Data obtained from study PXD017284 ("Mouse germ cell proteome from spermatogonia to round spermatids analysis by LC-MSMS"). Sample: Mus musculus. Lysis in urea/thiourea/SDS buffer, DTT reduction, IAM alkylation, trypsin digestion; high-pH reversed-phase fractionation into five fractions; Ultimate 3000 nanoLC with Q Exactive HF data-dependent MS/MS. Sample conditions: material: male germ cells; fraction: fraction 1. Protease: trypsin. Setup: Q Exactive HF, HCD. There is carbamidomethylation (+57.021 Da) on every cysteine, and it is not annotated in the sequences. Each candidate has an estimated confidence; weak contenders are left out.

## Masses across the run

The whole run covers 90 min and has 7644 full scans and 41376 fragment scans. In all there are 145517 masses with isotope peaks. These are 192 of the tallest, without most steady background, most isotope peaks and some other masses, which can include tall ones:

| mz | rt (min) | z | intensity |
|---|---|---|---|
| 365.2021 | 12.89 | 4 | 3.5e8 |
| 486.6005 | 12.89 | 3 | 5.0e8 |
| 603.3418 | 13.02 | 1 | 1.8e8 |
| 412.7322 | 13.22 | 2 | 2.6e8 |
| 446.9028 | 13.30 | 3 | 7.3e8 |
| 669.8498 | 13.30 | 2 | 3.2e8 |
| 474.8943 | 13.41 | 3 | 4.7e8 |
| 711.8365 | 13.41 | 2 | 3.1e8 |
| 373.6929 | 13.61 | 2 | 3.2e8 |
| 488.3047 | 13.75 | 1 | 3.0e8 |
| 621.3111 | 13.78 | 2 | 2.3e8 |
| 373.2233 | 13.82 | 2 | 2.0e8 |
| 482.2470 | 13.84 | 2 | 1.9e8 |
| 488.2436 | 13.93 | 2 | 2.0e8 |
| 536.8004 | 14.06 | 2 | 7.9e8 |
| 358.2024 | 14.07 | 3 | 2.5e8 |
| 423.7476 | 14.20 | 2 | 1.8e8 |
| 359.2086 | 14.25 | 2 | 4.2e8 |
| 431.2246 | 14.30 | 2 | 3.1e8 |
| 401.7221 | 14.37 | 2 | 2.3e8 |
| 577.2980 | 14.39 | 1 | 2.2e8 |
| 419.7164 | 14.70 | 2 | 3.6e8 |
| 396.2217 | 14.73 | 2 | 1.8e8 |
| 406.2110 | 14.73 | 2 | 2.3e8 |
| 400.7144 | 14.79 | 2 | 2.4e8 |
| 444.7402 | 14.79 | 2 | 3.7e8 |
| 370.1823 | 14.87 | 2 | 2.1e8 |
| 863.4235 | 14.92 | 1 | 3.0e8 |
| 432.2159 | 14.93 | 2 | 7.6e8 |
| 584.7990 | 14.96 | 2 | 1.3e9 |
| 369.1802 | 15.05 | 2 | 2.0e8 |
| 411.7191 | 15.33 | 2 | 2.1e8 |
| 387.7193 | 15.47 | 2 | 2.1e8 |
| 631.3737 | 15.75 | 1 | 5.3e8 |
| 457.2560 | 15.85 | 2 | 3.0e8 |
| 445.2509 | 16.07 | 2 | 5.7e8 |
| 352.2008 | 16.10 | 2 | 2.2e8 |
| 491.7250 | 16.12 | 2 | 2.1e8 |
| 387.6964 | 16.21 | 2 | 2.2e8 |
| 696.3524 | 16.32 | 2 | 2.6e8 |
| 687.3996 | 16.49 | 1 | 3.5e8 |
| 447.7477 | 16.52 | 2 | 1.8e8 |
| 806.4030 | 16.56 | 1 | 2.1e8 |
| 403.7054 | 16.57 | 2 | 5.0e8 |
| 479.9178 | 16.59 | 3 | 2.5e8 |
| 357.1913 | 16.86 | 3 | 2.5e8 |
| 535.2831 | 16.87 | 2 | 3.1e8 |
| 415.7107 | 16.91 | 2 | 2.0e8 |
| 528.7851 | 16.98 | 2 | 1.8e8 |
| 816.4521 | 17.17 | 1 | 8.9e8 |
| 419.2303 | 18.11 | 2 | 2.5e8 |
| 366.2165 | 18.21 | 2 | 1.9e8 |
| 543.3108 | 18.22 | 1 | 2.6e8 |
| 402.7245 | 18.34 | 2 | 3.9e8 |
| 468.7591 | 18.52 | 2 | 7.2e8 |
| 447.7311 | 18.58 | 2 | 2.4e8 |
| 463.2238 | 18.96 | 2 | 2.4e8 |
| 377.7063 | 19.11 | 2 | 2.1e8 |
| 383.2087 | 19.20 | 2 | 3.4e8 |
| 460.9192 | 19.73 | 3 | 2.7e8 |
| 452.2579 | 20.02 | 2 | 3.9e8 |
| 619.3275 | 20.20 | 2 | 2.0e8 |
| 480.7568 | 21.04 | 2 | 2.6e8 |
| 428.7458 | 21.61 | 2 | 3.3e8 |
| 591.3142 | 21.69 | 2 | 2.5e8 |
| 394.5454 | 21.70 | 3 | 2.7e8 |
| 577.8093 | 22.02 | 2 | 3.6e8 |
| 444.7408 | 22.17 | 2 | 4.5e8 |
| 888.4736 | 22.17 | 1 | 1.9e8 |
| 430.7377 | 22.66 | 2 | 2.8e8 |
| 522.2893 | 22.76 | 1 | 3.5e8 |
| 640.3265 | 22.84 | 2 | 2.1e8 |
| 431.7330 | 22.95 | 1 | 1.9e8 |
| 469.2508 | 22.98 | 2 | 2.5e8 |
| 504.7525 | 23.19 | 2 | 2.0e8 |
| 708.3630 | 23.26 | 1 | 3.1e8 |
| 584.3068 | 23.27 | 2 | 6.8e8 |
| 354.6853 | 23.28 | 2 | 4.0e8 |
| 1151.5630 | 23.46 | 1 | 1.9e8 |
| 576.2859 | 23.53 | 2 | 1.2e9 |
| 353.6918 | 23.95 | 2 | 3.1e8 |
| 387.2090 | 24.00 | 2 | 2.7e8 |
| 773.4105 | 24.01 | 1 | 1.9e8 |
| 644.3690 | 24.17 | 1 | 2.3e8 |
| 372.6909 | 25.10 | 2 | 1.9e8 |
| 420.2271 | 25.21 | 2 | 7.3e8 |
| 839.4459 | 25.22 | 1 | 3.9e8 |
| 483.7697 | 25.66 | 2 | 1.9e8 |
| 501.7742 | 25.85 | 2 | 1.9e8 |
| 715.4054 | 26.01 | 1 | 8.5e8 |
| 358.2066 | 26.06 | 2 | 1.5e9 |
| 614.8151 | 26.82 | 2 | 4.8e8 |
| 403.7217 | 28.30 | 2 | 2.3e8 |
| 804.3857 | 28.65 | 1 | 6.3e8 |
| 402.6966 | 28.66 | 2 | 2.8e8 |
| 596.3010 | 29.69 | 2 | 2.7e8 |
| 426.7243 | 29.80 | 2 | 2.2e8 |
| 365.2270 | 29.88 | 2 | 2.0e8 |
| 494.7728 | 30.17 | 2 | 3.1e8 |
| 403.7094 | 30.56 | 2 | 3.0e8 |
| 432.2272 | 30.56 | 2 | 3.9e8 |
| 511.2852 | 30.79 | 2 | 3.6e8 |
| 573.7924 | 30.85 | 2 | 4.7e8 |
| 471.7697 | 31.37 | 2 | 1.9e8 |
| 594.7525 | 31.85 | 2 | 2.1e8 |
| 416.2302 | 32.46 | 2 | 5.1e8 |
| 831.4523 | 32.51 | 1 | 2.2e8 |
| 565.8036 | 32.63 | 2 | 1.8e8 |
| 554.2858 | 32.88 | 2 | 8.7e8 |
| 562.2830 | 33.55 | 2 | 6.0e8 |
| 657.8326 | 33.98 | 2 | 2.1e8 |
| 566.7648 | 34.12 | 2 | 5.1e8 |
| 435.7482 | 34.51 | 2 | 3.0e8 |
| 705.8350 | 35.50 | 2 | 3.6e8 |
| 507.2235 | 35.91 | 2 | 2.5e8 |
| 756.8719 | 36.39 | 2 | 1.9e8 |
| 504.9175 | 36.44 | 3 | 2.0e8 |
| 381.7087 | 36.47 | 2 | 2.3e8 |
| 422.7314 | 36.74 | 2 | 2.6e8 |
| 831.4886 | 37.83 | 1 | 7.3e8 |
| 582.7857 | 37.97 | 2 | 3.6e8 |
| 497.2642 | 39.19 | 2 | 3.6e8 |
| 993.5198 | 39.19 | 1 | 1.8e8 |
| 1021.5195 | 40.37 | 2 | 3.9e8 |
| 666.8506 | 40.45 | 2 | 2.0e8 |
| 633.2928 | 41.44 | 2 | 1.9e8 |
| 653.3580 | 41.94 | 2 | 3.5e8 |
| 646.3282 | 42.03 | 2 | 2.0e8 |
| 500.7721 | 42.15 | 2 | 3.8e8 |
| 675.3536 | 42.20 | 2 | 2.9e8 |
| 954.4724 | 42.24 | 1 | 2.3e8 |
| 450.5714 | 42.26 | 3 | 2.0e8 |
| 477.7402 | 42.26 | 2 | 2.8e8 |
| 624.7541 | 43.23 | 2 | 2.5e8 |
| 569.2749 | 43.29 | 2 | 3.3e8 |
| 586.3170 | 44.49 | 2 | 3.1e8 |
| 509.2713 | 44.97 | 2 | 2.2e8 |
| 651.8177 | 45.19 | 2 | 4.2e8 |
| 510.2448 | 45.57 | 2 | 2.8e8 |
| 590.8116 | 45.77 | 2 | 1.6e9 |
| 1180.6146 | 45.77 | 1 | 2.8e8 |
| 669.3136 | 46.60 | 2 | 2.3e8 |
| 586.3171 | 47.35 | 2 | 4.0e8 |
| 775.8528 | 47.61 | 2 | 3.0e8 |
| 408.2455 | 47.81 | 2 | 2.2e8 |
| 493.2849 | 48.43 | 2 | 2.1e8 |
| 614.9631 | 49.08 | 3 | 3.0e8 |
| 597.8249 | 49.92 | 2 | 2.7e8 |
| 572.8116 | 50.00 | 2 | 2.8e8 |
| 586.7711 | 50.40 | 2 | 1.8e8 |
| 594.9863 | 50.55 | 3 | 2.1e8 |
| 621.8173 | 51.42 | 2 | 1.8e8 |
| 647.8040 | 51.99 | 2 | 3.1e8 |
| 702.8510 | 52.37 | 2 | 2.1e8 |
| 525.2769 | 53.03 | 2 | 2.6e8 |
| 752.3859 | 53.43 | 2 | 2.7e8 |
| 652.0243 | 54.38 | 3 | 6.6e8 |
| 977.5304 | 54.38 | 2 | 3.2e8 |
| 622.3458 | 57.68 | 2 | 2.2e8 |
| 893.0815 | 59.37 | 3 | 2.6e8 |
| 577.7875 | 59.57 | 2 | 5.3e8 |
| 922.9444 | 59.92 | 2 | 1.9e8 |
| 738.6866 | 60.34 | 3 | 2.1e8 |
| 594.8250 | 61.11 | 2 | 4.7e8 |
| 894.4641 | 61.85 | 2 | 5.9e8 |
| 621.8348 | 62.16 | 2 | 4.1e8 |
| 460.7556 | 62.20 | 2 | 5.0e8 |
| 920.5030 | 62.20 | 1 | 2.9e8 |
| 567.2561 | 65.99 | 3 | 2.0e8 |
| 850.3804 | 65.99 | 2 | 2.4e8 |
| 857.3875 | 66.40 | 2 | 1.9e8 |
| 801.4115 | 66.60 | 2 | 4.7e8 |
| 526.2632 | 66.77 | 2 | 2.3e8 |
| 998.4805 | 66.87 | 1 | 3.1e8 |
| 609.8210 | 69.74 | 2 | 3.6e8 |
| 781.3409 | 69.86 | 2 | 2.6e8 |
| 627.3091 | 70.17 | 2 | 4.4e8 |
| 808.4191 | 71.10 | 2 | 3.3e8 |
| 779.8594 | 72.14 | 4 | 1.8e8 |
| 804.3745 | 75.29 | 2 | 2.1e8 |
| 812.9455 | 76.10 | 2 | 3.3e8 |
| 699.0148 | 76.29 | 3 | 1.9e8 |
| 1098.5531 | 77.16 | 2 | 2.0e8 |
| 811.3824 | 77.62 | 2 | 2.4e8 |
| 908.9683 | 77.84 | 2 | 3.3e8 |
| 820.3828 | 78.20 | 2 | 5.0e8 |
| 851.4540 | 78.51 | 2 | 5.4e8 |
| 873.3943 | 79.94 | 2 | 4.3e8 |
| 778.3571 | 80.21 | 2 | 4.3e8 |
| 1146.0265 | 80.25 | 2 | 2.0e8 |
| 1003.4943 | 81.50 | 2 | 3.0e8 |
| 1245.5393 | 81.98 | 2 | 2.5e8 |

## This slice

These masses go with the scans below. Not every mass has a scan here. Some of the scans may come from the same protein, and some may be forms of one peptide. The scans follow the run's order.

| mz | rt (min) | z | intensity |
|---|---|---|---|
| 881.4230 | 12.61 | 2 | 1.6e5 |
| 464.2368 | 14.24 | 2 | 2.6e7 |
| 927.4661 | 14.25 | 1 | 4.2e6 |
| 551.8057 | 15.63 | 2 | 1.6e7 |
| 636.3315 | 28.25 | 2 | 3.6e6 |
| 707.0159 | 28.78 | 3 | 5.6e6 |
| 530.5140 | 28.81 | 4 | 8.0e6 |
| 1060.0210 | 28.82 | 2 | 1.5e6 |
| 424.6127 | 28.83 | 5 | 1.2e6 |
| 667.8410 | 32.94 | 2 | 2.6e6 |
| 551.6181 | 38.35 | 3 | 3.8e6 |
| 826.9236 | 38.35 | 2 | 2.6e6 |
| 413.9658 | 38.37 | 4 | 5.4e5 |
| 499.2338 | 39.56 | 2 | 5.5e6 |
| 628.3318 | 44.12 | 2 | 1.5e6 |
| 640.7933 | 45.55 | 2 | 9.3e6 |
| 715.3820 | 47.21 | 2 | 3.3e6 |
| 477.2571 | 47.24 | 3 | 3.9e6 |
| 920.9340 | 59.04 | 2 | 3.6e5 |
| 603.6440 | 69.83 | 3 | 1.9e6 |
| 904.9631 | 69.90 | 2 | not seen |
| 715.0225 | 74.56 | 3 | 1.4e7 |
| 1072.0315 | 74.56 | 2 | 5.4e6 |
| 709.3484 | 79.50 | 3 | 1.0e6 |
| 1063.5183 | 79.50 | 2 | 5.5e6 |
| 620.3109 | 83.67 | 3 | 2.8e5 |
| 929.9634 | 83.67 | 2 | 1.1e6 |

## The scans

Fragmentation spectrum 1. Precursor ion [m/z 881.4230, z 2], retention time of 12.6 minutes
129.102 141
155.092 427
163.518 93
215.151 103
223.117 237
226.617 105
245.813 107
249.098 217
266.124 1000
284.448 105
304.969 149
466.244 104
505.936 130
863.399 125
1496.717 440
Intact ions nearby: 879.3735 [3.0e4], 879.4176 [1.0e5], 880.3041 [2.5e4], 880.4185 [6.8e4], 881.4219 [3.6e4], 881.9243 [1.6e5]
ID: HQPTSTSSTAAGPAHPSK
Reliability: 60%
Next best: something unlisted (40%)
Protein: E1A binding protein p400 (Ep400, F6R9G0), if the peptide is right
What each peak is:
- b2, 266.124
- y16, 1496.717
- b2-NH3, 249.098
- y1-H2O, 129.102

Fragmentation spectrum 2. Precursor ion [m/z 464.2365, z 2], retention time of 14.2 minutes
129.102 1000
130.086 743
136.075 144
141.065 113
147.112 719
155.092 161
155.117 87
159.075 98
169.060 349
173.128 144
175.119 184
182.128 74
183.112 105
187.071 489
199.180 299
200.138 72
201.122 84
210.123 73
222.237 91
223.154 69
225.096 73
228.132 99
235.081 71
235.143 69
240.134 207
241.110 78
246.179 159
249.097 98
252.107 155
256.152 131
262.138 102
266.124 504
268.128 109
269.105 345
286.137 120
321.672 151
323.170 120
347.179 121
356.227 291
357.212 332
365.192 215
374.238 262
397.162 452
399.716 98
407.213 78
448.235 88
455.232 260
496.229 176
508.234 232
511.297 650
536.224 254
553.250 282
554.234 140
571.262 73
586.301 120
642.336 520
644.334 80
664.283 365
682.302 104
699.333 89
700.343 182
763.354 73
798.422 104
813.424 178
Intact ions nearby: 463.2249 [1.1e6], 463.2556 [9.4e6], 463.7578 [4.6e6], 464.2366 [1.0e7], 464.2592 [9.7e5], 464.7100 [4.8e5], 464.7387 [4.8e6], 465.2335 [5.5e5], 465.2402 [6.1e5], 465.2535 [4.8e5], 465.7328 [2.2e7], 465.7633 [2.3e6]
ID: EGVMHQVK
Reliability: 99%
Protein: E3 ubiquitin-protein ligase TRIP12 (Trip12, G5E870)
What each peak is:
- y1-H2O, 129.102
- y1-NH3, 130.086
- y1, 147.112
- y4, 511.297
- y5, 642.336
- internal HQ, 266.124
- b2, 187.071
- internal MHQ, 397.162
- b6-H2O, 664.283
- b2-H2O, 169.060
- internal MH, 269.105
- y3-NH3, 357.212
- y3-H2O, 356.227
- y3, 374.238
- prec-H2O++, 455.232
- b5-H2O, 536.224
- internal HQV, 365.192
- internal VMHQ, 496.229
- y2, 246.179
- y5++, 321.672
- b5, 554.234
- y4++, 256.152
- b3, 286.137
- b3-H2O, 268.128
- b6, 682.302
- y7, 798.422
- internal QV, 228.132
- a2, 159.075
- y7++, 399.716
- internal MH-CO, 241.110
- b7-H2O, 763.354
- internal QV-CO, 200.138

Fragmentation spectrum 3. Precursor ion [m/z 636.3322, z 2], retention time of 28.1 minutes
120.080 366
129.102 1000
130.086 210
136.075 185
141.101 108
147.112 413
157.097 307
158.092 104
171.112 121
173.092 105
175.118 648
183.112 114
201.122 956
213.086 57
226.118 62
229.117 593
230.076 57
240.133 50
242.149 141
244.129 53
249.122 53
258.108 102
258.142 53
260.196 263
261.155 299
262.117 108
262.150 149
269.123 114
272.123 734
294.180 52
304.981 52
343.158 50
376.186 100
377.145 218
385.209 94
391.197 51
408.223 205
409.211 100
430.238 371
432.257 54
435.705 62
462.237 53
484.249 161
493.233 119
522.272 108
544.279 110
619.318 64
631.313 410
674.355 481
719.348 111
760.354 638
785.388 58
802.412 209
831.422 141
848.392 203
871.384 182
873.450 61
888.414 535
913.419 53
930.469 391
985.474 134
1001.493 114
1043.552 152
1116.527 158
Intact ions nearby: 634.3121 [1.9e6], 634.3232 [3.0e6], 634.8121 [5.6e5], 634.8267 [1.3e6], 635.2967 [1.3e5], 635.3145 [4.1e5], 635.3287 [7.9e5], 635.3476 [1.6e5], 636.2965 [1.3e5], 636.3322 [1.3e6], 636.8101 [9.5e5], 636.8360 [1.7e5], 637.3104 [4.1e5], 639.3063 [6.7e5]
ID: EVIGAQGGQGLSR
Reliability: 99%
Protein: DDB1 and CUL4 associated factor 8 like (Dcaf8l, A2AHY8)
What each peak is:
- a2, 201.122
- y1, 175.118
- b2, 229.117
- y7, 674.355
- y10, 930.469
- y8, 802.412
- y11, 1043.552
- y2, 262.150
- internal IGA, 242.149
- y1-NH3, 158.092
- y9, 873.450
- y8-NH3, 785.388
- y4, 432.257
- internal GLS, 258.142
- internal GLS-H2O, 240.133
Looks chimeric with: GVDLQESNPASR/2 at m/z 636.81, with b2 157.097, b3 272.123, b4 385.209, y4 430.238, y5 544.279, y6 631.313, y7 760.354, y8 888.414, y9 1001.493, y10 1116.527

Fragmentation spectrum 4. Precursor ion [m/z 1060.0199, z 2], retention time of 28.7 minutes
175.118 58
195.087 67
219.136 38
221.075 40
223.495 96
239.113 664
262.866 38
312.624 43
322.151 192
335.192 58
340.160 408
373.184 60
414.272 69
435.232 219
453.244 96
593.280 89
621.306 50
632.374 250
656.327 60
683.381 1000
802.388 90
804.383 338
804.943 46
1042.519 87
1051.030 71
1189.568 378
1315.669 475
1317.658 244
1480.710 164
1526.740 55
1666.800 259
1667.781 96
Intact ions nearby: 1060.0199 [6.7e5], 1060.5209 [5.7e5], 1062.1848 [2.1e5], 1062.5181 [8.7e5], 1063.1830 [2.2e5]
ID: THTIWYKPVREDEESTK
Reliability: 99%
Protein: E3 ubiquitin-protein ligase TRIP12 (Trip12, G5E870)
What each peak is:
- b2, 239.113
- b3, 340.160
- y10, 1189.568
- y13, 1666.800
- y11, 1317.658
- b4-H2O, 435.232
- b3-H2O, 322.151
- y12, 1480.710
- b4, 453.244
- b6, 802.388
- y5, 593.280
- prec-H2O++, 1051.030
- y3, 335.192
- b5-H2O, 621.306

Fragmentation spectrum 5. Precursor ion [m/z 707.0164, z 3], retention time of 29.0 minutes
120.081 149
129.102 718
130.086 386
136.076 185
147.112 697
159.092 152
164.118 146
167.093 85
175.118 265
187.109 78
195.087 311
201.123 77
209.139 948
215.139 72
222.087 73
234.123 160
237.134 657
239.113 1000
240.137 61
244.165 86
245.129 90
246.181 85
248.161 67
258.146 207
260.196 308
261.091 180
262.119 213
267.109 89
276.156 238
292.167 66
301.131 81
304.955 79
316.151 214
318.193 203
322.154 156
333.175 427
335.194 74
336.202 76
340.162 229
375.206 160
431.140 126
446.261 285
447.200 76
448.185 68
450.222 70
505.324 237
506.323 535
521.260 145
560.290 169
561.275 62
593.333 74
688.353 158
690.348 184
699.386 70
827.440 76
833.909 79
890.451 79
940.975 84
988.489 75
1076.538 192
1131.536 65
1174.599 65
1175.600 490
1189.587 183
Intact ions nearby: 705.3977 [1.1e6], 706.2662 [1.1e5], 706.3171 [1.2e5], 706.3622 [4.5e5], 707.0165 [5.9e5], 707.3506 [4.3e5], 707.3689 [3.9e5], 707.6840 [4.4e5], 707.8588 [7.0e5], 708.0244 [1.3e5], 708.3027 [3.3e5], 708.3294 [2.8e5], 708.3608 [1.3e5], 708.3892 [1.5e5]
Same neutral mass as scan 4, in a different charge state and at about the same time. Recurring here: scan 4's b2, b3 and y3.
ID: THTIWYKPVREDEESTK
Reliability: 90%
Protein: E3 ubiquitin-protein ligase TRIP12 (Trip12, G5E870)
What each peak is:
- b2, 239.113
- y1-H2O, 129.102
- y1, 147.112
- y1-NH3, 130.086
- b3, 340.162
- immonium Y, 136.076
- b3-H2O, 322.154
- y15++, 940.975
- y14++, 890.451
- y13++, 833.909
- y3, 335.194
- y2, 248.161

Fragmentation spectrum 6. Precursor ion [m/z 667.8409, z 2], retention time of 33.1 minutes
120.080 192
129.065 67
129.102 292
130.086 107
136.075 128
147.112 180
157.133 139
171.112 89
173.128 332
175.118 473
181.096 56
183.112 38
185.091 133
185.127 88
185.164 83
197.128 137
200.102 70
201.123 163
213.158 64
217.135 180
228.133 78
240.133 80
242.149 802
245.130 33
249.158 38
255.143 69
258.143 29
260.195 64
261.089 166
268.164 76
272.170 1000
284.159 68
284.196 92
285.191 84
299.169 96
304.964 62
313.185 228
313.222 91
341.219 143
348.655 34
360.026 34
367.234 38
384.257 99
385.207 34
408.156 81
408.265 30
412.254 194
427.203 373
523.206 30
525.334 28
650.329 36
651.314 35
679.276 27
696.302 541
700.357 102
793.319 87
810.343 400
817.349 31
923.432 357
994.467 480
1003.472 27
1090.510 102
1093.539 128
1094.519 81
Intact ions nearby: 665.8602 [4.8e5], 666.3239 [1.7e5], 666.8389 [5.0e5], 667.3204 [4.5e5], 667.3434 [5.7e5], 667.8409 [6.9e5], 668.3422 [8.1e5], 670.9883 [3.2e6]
ID: GALVAINPGDHDR
Reliability: 99%
Protein: Thiopurine S-methyltransferase (Tpmt, O55060)
What each peak is:
- b3, 242.149
- y6, 696.302
- y9, 994.467
- y1, 175.118
- y7, 810.343
- y3, 427.203
- y8, 923.432
- b5, 412.254
- b4, 341.219
- internal AL-CO, 157.133
- y10, 1093.539
- a5, 384.257
- internal AIN, 299.169
- internal ALV, 284.196
- a4, 313.222
- internal VA, 171.112
- internal AL, 185.127
- y7-NH3, 793.319
- internal LV-CO, 185.164
- internal IN, 228.133
- b2, 129.065
- internal LV, 213.158
- y6++, 348.655
- b6, 525.334
- y6-NH3, 679.276

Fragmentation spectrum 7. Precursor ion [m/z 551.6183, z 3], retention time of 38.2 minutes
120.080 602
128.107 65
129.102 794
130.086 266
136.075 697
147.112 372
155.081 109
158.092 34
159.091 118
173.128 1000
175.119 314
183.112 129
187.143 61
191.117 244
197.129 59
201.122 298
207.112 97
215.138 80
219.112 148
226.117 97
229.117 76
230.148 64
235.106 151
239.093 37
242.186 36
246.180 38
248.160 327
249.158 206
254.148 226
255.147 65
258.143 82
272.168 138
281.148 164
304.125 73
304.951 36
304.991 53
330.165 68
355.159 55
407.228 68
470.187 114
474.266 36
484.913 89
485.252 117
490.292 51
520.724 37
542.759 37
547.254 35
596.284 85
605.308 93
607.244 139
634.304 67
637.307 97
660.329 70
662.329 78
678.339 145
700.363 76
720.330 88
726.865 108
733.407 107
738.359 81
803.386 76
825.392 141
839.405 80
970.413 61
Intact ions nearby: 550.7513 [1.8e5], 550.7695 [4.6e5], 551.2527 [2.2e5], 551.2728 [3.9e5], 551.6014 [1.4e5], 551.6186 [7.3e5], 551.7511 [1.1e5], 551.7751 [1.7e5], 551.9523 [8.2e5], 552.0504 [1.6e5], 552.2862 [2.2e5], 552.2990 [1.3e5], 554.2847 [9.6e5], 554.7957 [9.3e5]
ID: SLPGAEDHIKDLETK
Reliability: 99%
Protein: Cartilage-associated protein (Crtap, Q9CYD3)
What each peak is:
- a2, 173.128
- y1-H2O, 129.102
- y1, 147.112
- y2, 248.160
- b2, 201.122
- y1-NH3, 130.086
- y12++, 678.339
- internal PGAEDH, 607.244
- b2-H2O, 183.112
- internal PGAED, 470.187
- y13++, 726.865
- y6, 733.407
- internal PGA, 226.117
- y5, 605.308
- y13+++, 484.913
- y2-H2O, 230.148
- internal PGAE, 355.159
- y4, 490.292

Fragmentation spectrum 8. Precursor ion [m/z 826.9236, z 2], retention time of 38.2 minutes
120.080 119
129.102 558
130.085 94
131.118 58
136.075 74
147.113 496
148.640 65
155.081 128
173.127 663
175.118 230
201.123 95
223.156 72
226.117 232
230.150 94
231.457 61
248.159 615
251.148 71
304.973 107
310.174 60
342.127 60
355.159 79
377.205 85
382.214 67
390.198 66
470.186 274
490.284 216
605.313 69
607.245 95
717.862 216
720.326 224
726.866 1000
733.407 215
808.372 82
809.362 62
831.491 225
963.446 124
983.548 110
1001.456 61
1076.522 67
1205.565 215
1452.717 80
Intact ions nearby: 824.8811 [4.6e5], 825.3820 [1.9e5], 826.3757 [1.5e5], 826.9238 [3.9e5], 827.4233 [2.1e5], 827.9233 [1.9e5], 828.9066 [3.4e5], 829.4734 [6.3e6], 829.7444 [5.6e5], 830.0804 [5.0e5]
Same neutral mass as scan 7, at another charge and at about the same time. The peaks in common include that scan's b2, y1, y2, y4, y5, y6 and y13++.
ID: SLPGAEDHIKDLETK
Reliability: 99%
Protein: Cartilage-associated protein (Crtap, Q9CYD3)
What each peak is:
- y13++, 726.866
- a2, 173.127
- y2, 248.159
- y1-H2O, 129.102
- y1, 147.113
- internal PGAED, 470.186
- internal PGA, 226.117
- y4, 490.284
- y13-H2O++, 717.862
- y6, 733.407
- internal PG, 155.081
- y8, 983.548
- internal PGAEDH, 607.245
- b2, 201.123
- y2-H2O, 230.150
- y1-NH3, 130.085
- y3, 377.205
- y13, 1452.717
- internal PGAE, 355.159
- internal HI-CO, 223.156
- internal HI, 251.148
- y5, 605.313

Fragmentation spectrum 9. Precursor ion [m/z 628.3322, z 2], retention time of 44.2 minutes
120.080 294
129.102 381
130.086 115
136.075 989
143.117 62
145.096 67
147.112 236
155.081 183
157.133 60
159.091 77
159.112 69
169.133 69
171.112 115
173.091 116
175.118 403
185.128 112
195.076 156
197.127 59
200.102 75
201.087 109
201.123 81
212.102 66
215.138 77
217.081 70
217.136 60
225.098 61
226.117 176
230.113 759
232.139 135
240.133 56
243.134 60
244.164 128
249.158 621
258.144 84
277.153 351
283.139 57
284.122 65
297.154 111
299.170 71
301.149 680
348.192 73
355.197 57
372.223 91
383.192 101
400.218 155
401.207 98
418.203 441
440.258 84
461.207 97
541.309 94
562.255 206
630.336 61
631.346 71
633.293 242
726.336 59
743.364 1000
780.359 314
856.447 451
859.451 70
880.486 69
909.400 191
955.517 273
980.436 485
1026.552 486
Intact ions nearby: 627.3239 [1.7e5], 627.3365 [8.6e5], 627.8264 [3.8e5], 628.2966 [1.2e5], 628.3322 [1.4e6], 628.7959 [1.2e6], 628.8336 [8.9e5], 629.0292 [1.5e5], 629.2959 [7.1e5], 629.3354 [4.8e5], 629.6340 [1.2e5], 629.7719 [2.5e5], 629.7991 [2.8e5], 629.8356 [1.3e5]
ID: TQAVLPLDGEGR
Reliability: 99%
Protein: Reproductive homeobox 4C (Rhox4c, Q2MDG1)
What each peak is:
- y7, 743.364
- b2, 230.113
- b3, 301.149
- y10, 1026.552
- y8, 856.447
- y4, 418.203
- y1, 175.118
- y9, 955.517
- b4, 400.218
- y2, 232.139
- internal AV, 171.112
- b4-NH3, 383.192
- a4, 372.223
- internal QA, 200.102
- internal QAV, 299.170
- b2-H2O, 212.102
- b3-NH3, 284.122
- internal AV-CO, 143.117
- y7-NH3, 726.336
- b3-H2O, 283.139
Looks chimeric with: YLAEFATGNDR/2 at m/z 628.80, with b2 277.153, b3 348.192, y4 461.207, y5 562.255, y6 633.293, y7 780.359, y8 909.400, y9 980.436

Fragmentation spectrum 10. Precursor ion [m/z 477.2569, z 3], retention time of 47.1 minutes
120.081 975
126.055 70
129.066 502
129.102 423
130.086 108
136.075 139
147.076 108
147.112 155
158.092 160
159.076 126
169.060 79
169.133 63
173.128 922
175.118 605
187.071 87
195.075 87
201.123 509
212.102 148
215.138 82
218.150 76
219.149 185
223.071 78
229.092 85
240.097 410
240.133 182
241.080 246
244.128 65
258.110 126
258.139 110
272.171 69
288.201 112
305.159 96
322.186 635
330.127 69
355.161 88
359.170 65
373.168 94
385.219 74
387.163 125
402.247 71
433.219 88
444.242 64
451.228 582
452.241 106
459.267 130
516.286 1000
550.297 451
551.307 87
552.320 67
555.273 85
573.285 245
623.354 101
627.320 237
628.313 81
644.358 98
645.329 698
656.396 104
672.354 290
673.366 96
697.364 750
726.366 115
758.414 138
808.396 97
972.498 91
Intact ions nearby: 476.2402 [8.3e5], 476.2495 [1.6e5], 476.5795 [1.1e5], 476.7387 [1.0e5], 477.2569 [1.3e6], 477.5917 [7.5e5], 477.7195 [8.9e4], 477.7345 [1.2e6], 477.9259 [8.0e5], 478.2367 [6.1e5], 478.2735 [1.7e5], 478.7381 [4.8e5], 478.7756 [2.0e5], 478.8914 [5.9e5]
ID: SLEKDVLEGGNLR
Reliability: 99%
Protein: a variant or close relative of Protein Smaug homolog 2 (Samd4b, Q80XS6)
What each peak is:
- y5, 516.286
- a2, 173.128
- y6, 645.329
- y1, 175.118
- b2, 201.123
- b6, 672.354
- b5, 573.285
- y6-H2O, 627.320
- y1-NH3, 158.092
- y7, 758.414
- y4, 459.267
- y2, 288.201
- a6, 644.358
- internal EKD, 373.168
- y9, 972.498
- internal EKD-H2O, 355.161
- b5-H2O, 555.273
- internal GGN, 229.092
- y3-NH3, 385.219
- y3, 402.247

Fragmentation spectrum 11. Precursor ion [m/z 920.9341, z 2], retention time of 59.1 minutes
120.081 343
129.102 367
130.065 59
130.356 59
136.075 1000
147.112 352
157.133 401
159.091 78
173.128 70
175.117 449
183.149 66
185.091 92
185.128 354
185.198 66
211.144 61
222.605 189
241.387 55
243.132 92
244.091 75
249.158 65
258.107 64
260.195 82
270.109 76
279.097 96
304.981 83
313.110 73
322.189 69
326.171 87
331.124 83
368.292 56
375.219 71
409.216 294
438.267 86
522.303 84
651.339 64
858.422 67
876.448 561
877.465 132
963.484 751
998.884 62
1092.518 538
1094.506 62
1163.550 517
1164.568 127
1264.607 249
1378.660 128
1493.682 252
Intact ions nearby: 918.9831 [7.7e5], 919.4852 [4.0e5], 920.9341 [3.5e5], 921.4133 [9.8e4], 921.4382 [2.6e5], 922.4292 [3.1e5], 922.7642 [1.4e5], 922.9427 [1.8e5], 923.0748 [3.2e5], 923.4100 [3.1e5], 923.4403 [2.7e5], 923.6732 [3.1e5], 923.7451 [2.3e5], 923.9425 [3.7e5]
ID: ALYDNTAESPQELSFR
Reliability: 99%
Protein: Embryonal Fyn-associated substrate (Efs, Q64355)
What each peak is:
- immonium Y, 136.075
- y8, 963.484
- y7, 876.448
- y9, 1092.518
- y10, 1163.550
- y1, 175.117
- a2, 157.133
- b2, 185.128
- immonium F, 120.081
- y3, 409.216
- y13, 1493.682
- y11, 1264.607
- y12, 1378.660
- internal YD, 279.097
- internal SP, 185.091
- internal EL, 243.132
- y4, 522.303
- internal DNT, 331.124
- internal DNT-H2O, 313.110
- y2, 322.189
- y5, 651.339
- internal QE, 258.107

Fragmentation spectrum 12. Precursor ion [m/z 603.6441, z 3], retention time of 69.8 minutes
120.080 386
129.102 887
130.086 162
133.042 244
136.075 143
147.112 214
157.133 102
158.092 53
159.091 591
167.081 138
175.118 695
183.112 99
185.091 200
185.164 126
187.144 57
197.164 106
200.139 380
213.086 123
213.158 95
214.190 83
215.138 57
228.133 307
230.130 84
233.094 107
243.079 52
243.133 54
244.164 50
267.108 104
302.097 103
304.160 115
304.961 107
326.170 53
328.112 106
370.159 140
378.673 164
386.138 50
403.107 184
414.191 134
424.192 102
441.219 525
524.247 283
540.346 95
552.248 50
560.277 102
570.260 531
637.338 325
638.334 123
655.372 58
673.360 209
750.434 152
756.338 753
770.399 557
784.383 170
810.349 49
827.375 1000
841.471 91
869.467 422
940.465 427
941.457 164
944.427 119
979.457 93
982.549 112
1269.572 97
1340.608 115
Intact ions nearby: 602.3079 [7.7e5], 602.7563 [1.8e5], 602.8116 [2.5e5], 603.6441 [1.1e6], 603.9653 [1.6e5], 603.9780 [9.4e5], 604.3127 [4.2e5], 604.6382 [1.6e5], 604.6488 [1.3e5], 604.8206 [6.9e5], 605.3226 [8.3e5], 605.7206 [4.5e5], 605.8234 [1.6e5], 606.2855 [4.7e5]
ID: KINLADDVLAWEHER
Reliability: 99%
Protein: BOS complex subunit NCLN (Ncln, Q8VCM8)
What each peak is:
- y6, 827.375
- y5, 756.338
- y1, 175.118
- immonium W, 159.091
- b7, 770.399
- y4, 570.260
- y3, 441.219
- y7, 940.465
- b8, 869.467
- internal IN-CO, 200.139
- internal IN, 228.133
- y13++, 784.383
- y5++, 378.673
- y5-NH3++, 370.159
- y6++, 414.191
- internal VL-CO, 185.164
- y2, 304.160
- y11, 1340.608
- b9, 982.549
- internal EH, 267.108
- internal ADD, 302.097
- y3-NH3, 424.192
- y10, 1269.572
- b5, 540.346
- internal VL, 213.158
- a8, 841.471
- a2, 214.190
- b6, 655.372
- y1-NH3, 158.092
- y4-H2O, 552.248
- y6-NH3, 810.349

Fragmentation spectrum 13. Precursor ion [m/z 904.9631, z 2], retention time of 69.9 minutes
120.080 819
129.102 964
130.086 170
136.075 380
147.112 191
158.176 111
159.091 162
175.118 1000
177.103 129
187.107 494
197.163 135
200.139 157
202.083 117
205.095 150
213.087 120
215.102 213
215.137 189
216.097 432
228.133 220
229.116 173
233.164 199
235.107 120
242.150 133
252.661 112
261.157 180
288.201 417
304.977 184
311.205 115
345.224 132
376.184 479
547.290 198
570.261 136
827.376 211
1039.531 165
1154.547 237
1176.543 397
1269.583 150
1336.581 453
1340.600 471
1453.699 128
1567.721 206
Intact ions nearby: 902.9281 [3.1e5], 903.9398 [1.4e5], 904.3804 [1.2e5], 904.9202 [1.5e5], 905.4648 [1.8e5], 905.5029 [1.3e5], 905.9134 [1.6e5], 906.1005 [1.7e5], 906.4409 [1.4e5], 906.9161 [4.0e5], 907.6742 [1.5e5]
Same neutral mass as scan 12, in a different charge state and at about the same time. Shared peaks include that scan's y1, y4, y6, y10 and y11.
ID: KINLADDVLAWEHER
Reliability: 99%
Protein: BOS complex subunit NCLN (Ncln, Q8VCM8)
What each peak is:
- y1, 175.118
- y11, 1340.600
- y9, 1154.547
- y6, 827.376
- y13, 1567.721
- y8, 1039.531
- immonium W, 159.091
- y10, 1269.583
- y4, 570.261
- y12, 1453.699

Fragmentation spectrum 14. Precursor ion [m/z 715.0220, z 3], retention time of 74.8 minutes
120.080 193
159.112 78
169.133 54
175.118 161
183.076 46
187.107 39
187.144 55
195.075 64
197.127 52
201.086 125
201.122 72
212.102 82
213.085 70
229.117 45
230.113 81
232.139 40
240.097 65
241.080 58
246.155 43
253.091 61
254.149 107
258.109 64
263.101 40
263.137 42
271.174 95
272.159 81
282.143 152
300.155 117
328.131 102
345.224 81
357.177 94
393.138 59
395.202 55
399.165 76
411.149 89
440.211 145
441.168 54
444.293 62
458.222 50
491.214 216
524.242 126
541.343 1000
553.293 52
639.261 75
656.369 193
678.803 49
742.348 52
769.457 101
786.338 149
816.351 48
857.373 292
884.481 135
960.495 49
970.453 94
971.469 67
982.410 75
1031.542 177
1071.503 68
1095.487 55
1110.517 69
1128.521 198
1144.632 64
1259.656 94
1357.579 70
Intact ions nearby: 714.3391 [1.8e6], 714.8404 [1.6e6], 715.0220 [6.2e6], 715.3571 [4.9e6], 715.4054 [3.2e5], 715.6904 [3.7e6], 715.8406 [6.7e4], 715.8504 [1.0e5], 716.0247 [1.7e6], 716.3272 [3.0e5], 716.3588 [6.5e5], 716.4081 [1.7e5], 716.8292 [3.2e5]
ID: QETSLTSHDLFDIDPVVAR
Reliability: 99%
Protein: E3 ubiquitin-protein ligase TRIP12 (Trip12, G5E870)
What each peak is:
- y5, 541.343
- b9-H2O++, 491.214
- immonium F, 120.080
- y6, 656.369
- y9, 1031.542
- y1, 175.118
- y8, 884.481
- y7, 769.457
- y5++, 271.174
- y11, 1259.656
- y3, 345.224
- a2, 230.113
- b9-NH3, 982.410
- internal SL, 201.122
- b12-NH3, 1357.579
- internal DP, 213.085
- b2-H2O, 240.097
- y10, 1144.632
- b2, 258.109
- y4, 444.293
- internal HD, 253.091
- b2-NH3, 241.080
- b10-NH3, 1095.487
- internal PV-CO, 169.133
- internal TSHD, 441.168
- internal PV, 197.127
- b12-H2O++, 678.803
- internal DL, 229.117
- y2, 246.155
- internal FD, 263.101

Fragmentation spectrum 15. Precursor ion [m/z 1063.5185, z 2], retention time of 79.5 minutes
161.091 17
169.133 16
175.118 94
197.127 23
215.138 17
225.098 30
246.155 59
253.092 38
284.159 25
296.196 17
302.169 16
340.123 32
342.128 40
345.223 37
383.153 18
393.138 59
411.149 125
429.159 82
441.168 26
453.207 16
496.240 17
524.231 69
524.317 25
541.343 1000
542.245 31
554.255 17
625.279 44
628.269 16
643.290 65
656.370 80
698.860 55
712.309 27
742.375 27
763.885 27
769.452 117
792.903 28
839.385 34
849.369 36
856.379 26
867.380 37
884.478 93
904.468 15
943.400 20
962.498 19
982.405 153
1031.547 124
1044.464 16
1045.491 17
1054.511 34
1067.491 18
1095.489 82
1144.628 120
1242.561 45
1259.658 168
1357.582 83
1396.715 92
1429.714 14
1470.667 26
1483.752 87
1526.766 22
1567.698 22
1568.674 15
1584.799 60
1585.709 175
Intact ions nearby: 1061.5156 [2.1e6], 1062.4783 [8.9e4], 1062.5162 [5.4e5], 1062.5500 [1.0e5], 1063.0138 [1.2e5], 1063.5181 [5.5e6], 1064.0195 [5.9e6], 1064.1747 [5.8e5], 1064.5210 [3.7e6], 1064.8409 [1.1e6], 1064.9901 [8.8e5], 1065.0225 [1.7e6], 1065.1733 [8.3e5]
Relative to scan 14, this peptide measures about 17.02 Da lighter. The peaks in common include scan 14's y3, y5, y6, y7, y8, y9, y10 and y11.
ID: [-17.0265]-QETSLTSHDLFDIDPVVAR
Reliability: 99%
Protein: E3 ubiquitin-protein ligase TRIP12 (Trip12, G5E870)
What each peak is:
- y5, 541.343
- y11, 1259.658
- b9, 982.405
- b4-H2O, 411.149
- y9, 1031.547
- y10, 1144.628
- y7, 769.452
- y1, 175.118
- y8, 884.478
- y12, 1396.715
- y13, 1483.752
- b12, 1357.582
- b4, 429.159
- b10, 1095.489
- y6, 656.370
- b5-H2O, 524.231
- b6, 643.290
- y14, 1584.799
- y2, 246.155
- y12++, 698.860
- b11, 1242.561
- b6-H2O, 625.279
- b3, 342.128
- internal HD, 253.092
- y3, 345.223
- b8, 867.380
- b8-H2O, 849.369
- prec-H2O++, 1054.511
- a8, 839.385
- internal SHD, 340.123
- b5, 542.245
- internal SH, 225.098
- y14++, 792.903
- b7-H2O, 712.309
- y13++, 742.375
- internal TSHD, 441.168
- b13, 1470.667
- internal TSL-H2O, 284.159
- y5-NH3, 524.317
- internal PV, 197.127
- a10, 1067.491
- internal PVV, 296.196
- internal LT, 215.138
- internal SHDL, 453.207
- internal PV-CO, 169.133
- internal TSL, 302.169
- b14-NH3, 1568.674

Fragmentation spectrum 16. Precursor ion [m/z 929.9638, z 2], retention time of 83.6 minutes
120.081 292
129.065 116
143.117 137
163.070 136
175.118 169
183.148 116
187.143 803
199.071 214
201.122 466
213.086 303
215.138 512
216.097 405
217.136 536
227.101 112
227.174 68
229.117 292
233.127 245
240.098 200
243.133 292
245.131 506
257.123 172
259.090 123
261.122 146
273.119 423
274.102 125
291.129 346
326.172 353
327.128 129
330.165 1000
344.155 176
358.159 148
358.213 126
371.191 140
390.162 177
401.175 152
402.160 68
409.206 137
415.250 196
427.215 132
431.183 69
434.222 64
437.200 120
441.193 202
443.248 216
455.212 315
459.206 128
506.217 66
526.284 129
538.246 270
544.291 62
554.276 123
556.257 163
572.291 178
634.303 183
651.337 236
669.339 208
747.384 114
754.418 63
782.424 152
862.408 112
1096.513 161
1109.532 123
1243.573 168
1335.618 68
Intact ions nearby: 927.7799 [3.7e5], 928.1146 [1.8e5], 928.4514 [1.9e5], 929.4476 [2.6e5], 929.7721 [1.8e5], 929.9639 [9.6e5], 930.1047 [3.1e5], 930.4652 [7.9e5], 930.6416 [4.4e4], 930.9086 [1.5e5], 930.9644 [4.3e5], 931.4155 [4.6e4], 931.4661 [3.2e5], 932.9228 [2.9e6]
ID: TIDIEPDIETLLSQQSG
Reliability: 95%
Protein: Glutathione peroxidase 1 (Gpx1, P11352)
What each peak is:
- b3, 330.165
- a2, 187.143
- b2, 215.138
- y3-H2O, 273.119
- internal PDI, 326.172
- y3, 291.129
- internal DIEP, 455.212
- b6-H2O, 651.337
- b4, 443.248
- b6, 669.339
- a4, 415.250
- b5, 572.291
- internal SQQ, 344.155
- internal PDIET, 556.257
- y4-H2O, 401.175
- internal DIE, 358.159
- y2, 163.070
- internal DIET, 459.206
- y3-NH3, 274.102
- b5-H2O, 554.276
- b10-H2O, 1109.532
- internal SQQS, 431.183
- y4-NH3, 402.160
- y5, 506.217
- a5, 544.291

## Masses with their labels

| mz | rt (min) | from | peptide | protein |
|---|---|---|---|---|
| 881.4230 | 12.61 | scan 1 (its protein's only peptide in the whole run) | HQPTSTSSTAAGPAHPSK (uncertain) | Ep400, if the peptide is right (rests on one peptide) |
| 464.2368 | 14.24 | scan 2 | EGVMHQVK | Trip12 |
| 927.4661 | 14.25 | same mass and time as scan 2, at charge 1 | EGVMHQVK | Trip12 |
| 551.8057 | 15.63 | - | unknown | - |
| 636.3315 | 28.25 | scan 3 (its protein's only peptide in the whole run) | EVIGAQGGQGLSR | Dcaf8l (rests on one peptide) |
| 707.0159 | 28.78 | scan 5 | THTIWYKPVREDEESTK | Trip12 |
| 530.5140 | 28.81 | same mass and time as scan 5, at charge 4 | THTIWYKPVREDEESTK | Trip12 |
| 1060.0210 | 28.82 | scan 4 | THTIWYKPVREDEESTK | Trip12 |
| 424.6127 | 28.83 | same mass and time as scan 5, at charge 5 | THTIWYKPVREDEESTK | Trip12 |
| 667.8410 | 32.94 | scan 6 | GALVAINPGDHDR | Tpmt |
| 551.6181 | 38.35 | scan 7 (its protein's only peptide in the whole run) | SLPGAEDHIKDLETK | Crtap (rests on one peptide) |
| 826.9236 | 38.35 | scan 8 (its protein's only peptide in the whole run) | SLPGAEDHIKDLETK | Crtap (rests on one peptide) |
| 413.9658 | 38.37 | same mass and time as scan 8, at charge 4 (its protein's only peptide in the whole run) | SLPGAEDHIKDLETK | Crtap (rests on one peptide) |
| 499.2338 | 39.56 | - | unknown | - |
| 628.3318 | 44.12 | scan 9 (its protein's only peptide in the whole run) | TQAVLPLDGEGR | Rhox4c (rests on one peptide) |
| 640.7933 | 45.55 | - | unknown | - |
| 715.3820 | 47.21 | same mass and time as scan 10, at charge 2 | SLEKDVLEGGNLR | a variant or close relative of Samd4b |
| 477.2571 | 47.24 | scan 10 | SLEKDVLEGGNLR | a variant or close relative of Samd4b |
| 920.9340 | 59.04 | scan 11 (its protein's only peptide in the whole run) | ALYDNTAESPQELSFR | Efs (rests on one peptide) |
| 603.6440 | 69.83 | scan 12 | KINLADDVLAWEHER | Ncln |
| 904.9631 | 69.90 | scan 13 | KINLADDVLAWEHER | Ncln |
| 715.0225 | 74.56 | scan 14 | QETSLTSHDLFDIDPVVAR | Trip12 |
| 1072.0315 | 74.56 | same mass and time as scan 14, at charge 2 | QETSLTSHDLFDIDPVVAR | Trip12 |
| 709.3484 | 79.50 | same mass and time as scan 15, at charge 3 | [-17.0265]-QETSLTSHDLFDIDPVVAR | Trip12 |
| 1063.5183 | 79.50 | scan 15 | [-17.0265]-QETSLTSHDLFDIDPVVAR | Trip12 |
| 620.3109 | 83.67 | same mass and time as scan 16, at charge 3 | TIDIEPDIETLLSQQSG | Gpx1 |
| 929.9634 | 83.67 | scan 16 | TIDIEPDIETLLSQQSG | Gpx1 |

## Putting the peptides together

- Scans 2, 4, 5, 14 and 15: 3 peptides of E3 ubiquitin-protein ligase TRIP12 (Trip12, G5E870). These scans cover residues 957-964, 1426-1442 and 1762-1780 of its 2025 residues.